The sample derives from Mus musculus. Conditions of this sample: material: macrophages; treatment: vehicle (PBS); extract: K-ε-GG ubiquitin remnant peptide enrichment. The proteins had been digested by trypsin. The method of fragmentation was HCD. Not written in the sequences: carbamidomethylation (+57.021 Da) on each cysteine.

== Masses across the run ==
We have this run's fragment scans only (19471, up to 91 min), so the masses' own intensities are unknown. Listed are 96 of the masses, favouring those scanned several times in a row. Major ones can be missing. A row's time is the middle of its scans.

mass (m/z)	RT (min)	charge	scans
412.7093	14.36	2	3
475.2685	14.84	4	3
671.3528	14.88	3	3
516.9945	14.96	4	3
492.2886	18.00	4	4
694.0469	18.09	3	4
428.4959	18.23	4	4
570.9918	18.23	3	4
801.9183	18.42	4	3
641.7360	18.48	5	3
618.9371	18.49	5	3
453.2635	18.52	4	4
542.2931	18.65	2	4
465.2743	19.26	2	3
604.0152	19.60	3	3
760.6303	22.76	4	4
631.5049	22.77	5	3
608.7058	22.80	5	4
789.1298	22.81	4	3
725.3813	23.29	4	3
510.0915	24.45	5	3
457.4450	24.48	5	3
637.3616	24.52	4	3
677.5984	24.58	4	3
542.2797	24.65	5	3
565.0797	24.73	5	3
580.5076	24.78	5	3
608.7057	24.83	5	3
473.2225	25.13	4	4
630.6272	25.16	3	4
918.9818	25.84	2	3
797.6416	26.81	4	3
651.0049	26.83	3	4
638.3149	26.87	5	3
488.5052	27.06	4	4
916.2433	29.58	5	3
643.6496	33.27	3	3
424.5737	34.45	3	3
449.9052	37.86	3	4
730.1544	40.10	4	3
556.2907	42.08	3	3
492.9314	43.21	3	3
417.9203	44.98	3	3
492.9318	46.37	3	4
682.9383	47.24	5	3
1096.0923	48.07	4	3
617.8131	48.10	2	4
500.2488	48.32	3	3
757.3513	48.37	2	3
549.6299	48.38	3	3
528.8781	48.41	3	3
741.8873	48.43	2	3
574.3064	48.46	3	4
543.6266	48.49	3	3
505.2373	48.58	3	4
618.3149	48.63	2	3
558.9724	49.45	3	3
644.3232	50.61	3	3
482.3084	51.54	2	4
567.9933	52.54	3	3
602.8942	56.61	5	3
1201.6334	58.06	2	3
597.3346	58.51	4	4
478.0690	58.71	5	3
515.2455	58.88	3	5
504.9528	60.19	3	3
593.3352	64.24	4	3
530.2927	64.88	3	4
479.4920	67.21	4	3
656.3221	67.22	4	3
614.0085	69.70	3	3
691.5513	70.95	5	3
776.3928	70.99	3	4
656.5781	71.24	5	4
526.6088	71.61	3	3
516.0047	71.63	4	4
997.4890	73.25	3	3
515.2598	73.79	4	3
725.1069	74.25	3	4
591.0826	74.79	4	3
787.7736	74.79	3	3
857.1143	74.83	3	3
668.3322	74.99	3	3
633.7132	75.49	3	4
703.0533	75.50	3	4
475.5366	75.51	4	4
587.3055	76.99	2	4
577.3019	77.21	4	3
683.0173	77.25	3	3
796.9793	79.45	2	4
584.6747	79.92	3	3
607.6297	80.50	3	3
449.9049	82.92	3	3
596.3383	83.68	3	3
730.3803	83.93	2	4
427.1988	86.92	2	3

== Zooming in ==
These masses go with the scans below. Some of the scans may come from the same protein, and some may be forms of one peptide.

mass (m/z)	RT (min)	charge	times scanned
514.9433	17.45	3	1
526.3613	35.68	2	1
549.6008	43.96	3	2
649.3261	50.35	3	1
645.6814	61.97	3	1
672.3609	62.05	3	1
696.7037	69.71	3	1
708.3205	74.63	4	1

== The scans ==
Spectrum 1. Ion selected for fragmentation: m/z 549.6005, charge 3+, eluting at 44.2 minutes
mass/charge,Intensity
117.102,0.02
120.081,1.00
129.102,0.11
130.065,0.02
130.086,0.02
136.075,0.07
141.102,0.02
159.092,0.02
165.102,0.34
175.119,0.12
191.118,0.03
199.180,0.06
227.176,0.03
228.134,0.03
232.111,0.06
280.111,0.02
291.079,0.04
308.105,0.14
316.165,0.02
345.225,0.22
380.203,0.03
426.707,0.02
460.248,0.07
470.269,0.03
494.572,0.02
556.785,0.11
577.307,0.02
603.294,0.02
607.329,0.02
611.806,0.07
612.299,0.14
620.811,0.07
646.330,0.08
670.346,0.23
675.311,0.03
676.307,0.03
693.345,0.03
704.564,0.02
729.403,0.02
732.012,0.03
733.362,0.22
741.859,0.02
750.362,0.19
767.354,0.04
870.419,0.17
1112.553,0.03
Proposed sequence: FCVQK(gg)HSWDGLR (confident, 99%)
Source protein: Dipeptidyl peptidase 9 (Dpp9, Q8BVG4)
Identified fragments: 175.119 -> y1, 345.225 -> y3, 460.248 -> y4, 646.330 -> y5, 733.362 -> y6, 870.419 -> y7, 1112.553 -> y8, 556.785 -> y8++, 620.811 -> y9++, 670.346 -> y10++, 750.362 -> y11++, 308.105 -> b2, 426.707 -> y7-H2O++, 611.806 -> y9-H2O++, 612.299 -> y9-NH3++, 280.111 -> a2, 228.134 -> internal VQ, 380.203 -> internal K(gg)H, 470.269 -> internal VQK(gg), 607.329 -> internal VQK(gg)H, 120.081 -> immonium F, 159.092 -> immonium W

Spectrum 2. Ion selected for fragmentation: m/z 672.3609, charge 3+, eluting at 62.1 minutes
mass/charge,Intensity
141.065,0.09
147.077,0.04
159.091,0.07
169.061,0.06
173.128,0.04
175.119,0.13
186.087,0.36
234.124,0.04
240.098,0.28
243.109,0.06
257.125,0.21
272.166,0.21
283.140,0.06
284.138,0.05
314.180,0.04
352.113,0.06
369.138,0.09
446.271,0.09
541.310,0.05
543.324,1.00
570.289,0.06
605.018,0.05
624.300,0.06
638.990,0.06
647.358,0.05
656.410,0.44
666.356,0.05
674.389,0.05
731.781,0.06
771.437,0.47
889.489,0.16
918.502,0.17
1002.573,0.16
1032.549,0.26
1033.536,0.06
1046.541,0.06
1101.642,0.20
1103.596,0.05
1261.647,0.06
Proposed sequence: ANAAK(gg)ALGTANFDLPASLR (confident, 99%)
Source protein: Arginine/serine-rich protein 1 (Rsrp1, Q3UC65)
Identified fragments: 175.119 -> y1, 446.271 -> y4, 543.324 -> y5, 272.166 -> y5++, 656.410 -> y6, 771.437 -> y7, 918.502 -> y8, 1032.549 -> y9, 1261.647 -> y12, 186.087 -> b2, 257.125 -> b3, 169.061 -> b2-NH3, 240.098 -> b3-NH3, 666.356 -> precursor-H2O+++, 314.180 -> internal AK(gg)

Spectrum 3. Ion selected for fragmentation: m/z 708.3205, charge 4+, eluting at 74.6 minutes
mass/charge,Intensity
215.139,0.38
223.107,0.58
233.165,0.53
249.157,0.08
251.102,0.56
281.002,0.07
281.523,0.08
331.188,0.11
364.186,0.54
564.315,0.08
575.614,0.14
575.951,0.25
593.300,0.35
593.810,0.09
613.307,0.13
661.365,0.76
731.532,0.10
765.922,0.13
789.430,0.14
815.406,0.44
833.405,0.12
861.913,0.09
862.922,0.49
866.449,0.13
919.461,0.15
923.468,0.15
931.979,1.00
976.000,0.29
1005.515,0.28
Proposed sequence: none found

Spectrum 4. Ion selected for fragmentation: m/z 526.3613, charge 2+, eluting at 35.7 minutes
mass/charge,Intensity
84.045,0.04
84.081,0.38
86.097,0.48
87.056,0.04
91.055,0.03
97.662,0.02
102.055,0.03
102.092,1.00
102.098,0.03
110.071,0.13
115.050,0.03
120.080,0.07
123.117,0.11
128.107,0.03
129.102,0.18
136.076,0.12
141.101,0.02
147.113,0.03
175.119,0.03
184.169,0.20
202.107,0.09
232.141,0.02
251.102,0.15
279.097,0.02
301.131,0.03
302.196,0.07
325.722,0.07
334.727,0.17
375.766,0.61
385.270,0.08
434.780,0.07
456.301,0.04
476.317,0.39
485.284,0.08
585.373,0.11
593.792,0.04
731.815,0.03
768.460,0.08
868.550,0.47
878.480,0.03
Proposed sequence: not identified

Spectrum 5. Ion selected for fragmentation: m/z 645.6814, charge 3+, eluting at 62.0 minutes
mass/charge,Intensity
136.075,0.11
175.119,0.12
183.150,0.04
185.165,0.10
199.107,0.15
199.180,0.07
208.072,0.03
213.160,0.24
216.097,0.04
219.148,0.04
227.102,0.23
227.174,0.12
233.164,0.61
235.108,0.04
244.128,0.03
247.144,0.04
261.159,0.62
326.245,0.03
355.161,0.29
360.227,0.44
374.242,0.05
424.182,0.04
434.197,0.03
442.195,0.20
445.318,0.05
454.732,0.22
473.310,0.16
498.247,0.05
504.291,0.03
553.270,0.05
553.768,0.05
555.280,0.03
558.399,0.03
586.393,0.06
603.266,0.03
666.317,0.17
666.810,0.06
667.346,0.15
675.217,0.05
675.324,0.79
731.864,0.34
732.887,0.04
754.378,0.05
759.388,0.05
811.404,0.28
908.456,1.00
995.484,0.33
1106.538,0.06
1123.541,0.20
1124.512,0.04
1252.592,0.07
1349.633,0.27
Proposed sequence: LFVLLPEQSPGSYSK(gg)R (confident, 99%)
Source protein: Ubiquitin carboxyl-terminal hydrolase 47 (Usp47, Q8BY87)
Identified fragments: 175.119 -> y1, 504.291 -> y3, 667.346 -> y4, 754.378 -> y5, 811.404 -> y6, 908.456 -> y7, 454.732 -> y7++, 995.484 -> y8, 498.247 -> y8++, 1123.541 -> y9, 1252.592 -> y10, 1349.633 -> y11, 675.324 -> y11++, 731.864 -> y12++, 261.159 -> b2, 360.227 -> b3, 473.310 -> b4, 586.393 -> b5, 553.270 -> y9-H2O++, 553.768 -> y9-NH3++, 666.317 -> y11-H2O++, 666.810 -> y11-NH3++, 233.164 -> a2, 445.318 -> a4, 558.399 -> a5, 185.165 -> internal VL-CO, 199.107 -> internal PE-CO, 199.180 -> internal LL-CO, 213.160 -> internal VL, 216.097 -> internal QS, 219.148 -> internal FV-CO, 227.102 -> internal PE, 227.174 -> internal LL, 247.144 -> internal FV, 326.245 -> internal VLL, 355.161 -> internal PEQ, 442.195 -> internal PEQS, 136.075 -> immonium Y

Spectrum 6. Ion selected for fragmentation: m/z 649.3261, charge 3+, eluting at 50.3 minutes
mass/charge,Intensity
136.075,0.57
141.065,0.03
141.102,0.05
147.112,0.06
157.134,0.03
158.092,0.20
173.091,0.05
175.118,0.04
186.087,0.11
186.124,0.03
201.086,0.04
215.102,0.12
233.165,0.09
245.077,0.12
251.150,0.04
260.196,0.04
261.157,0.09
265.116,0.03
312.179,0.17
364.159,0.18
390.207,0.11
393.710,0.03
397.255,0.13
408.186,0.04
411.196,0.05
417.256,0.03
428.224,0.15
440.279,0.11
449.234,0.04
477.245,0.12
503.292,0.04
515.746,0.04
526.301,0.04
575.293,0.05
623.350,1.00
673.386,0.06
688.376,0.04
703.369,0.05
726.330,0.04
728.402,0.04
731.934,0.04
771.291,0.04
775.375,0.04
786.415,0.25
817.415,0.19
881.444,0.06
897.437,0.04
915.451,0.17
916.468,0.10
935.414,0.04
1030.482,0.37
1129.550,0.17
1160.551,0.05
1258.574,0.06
Proposed sequence: NAK(gg)FLEVDEYPEHIK (confident, 99%)
Source protein: Ubiquitin carboxyl-terminal hydrolase 47 (Usp47, Q8BY87)
Identified fragments: 147.112 -> y1, 260.196 -> y2, 397.255 -> y3, 526.301 -> y4, 623.350 -> y5, 312.179 -> y5++, 786.415 -> y6, 393.710 -> y6++, 915.451 -> y7, 1030.482 -> y8, 515.746 -> y8++, 1129.550 -> y9, 916.468 -> y14++, 186.087 -> b2, 428.224 -> b3, 575.293 -> b4, 688.376 -> b5, 817.415 -> b6, 1160.551 -> b9, 897.437 -> y7-H2O, 411.196 -> b3-NH3, 158.092 -> a2, 215.102 -> internal VD, 233.165 -> internal FL-CO, 245.077 -> internal DE, 251.150 -> internal HI, 261.157 -> internal FL, 364.159 -> internal PEH, 477.245 -> internal PEHI, 136.075 -> immonium Y

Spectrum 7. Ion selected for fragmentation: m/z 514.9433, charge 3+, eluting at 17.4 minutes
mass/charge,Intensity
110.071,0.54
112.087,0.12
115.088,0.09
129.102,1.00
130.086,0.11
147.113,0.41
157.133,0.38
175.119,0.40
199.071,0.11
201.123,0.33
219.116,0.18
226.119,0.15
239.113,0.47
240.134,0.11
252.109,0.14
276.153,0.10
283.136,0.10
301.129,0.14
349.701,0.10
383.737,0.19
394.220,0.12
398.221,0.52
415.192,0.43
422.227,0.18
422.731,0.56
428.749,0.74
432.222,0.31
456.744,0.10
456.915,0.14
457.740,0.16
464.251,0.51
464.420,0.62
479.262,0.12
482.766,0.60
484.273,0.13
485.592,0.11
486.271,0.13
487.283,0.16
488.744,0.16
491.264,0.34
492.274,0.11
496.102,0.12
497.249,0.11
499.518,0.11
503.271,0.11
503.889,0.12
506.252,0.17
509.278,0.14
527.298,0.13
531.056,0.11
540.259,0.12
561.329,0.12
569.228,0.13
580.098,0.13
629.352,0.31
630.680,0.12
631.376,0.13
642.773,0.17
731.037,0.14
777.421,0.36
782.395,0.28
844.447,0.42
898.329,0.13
Proposed sequence: unassigned

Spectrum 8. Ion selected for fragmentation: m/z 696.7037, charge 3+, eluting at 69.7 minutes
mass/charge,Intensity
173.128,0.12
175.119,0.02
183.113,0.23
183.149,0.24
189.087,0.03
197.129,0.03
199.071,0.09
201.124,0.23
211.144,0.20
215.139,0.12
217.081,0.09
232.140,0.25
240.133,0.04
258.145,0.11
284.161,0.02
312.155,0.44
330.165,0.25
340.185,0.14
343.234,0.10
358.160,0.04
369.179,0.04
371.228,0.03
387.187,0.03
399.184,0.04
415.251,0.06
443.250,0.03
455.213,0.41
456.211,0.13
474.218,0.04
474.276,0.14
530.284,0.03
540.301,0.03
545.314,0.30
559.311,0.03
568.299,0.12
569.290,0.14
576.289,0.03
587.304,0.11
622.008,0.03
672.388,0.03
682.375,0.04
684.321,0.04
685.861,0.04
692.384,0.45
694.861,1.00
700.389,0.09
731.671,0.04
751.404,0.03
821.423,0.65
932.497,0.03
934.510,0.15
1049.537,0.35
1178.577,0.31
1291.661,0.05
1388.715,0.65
Proposed sequence: LSEISGIPLEDIEFAK(gg)GR (confident, 99%)
Source protein: Ubiquitin carboxyl-terminal hydrolase 47 (Usp47, Q8BY87)
Identified fragments: 175.119 -> y1, 232.140 -> y2, 474.276 -> y3, 545.314 -> y4, 692.384 -> y5, 821.423 -> y6, 934.510 -> y7, 1049.537 -> y8, 1178.577 -> y9, 1291.661 -> y10, 1388.715 -> y11, 694.861 -> y11++, 751.404 -> y12++, 201.124 -> b2, 330.165 -> b3, 443.250 -> b4, 530.284 -> b5, 587.304 -> b6, 700.389 -> b7, 685.861 -> y11-H2O++, 183.113 -> b2-H2O, 312.155 -> b3-H2O, 569.290 -> b6-H2O, 682.375 -> b7-H2O, 173.128 -> a2, 415.251 -> a4, 559.311 -> a6, 672.388 -> a7, 183.149 -> internal IP-CO, 189.087 -> internal SE-CO, 199.071 -> internal SE-H2O, 211.144 -> internal IP, 217.081 -> internal SE, 240.133 -> internal ISG-H2O, 258.145 -> internal ISG, 340.185 -> internal PLE, 358.160 -> internal LED, 371.228 -> internal ISGI, 387.187 -> internal EISG, 455.213 -> internal PLED, 568.299 -> internal PLEDI

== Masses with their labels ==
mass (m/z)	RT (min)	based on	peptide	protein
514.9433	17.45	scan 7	unassigned	-
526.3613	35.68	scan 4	unassigned	-
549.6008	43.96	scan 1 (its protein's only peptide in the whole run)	FCVQK(gg)HSWDGLR	Dpp9 (rests on one peptide)
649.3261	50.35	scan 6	NAK(gg)FLEVDEYPEHIK	Usp47
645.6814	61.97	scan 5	LFVLLPEQSPGSYSK(gg)R	Usp47
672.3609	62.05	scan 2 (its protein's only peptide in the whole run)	ANAAK(gg)ALGTANFDLPASLR	Rsrp1 (rests on one peptide)
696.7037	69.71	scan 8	LSEISGIPLEDIEFAK(gg)GR	Usp47
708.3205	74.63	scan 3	unassigned	-

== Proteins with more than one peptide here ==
- Scans 5, 6 and 8: 3 peptides of Ubiquitin carboxyl-terminal hydrolase 47 (Usp47, Q8BY87). These scans cover residues 569-583, 824-839 and 1260-1277 of its 1376 residues.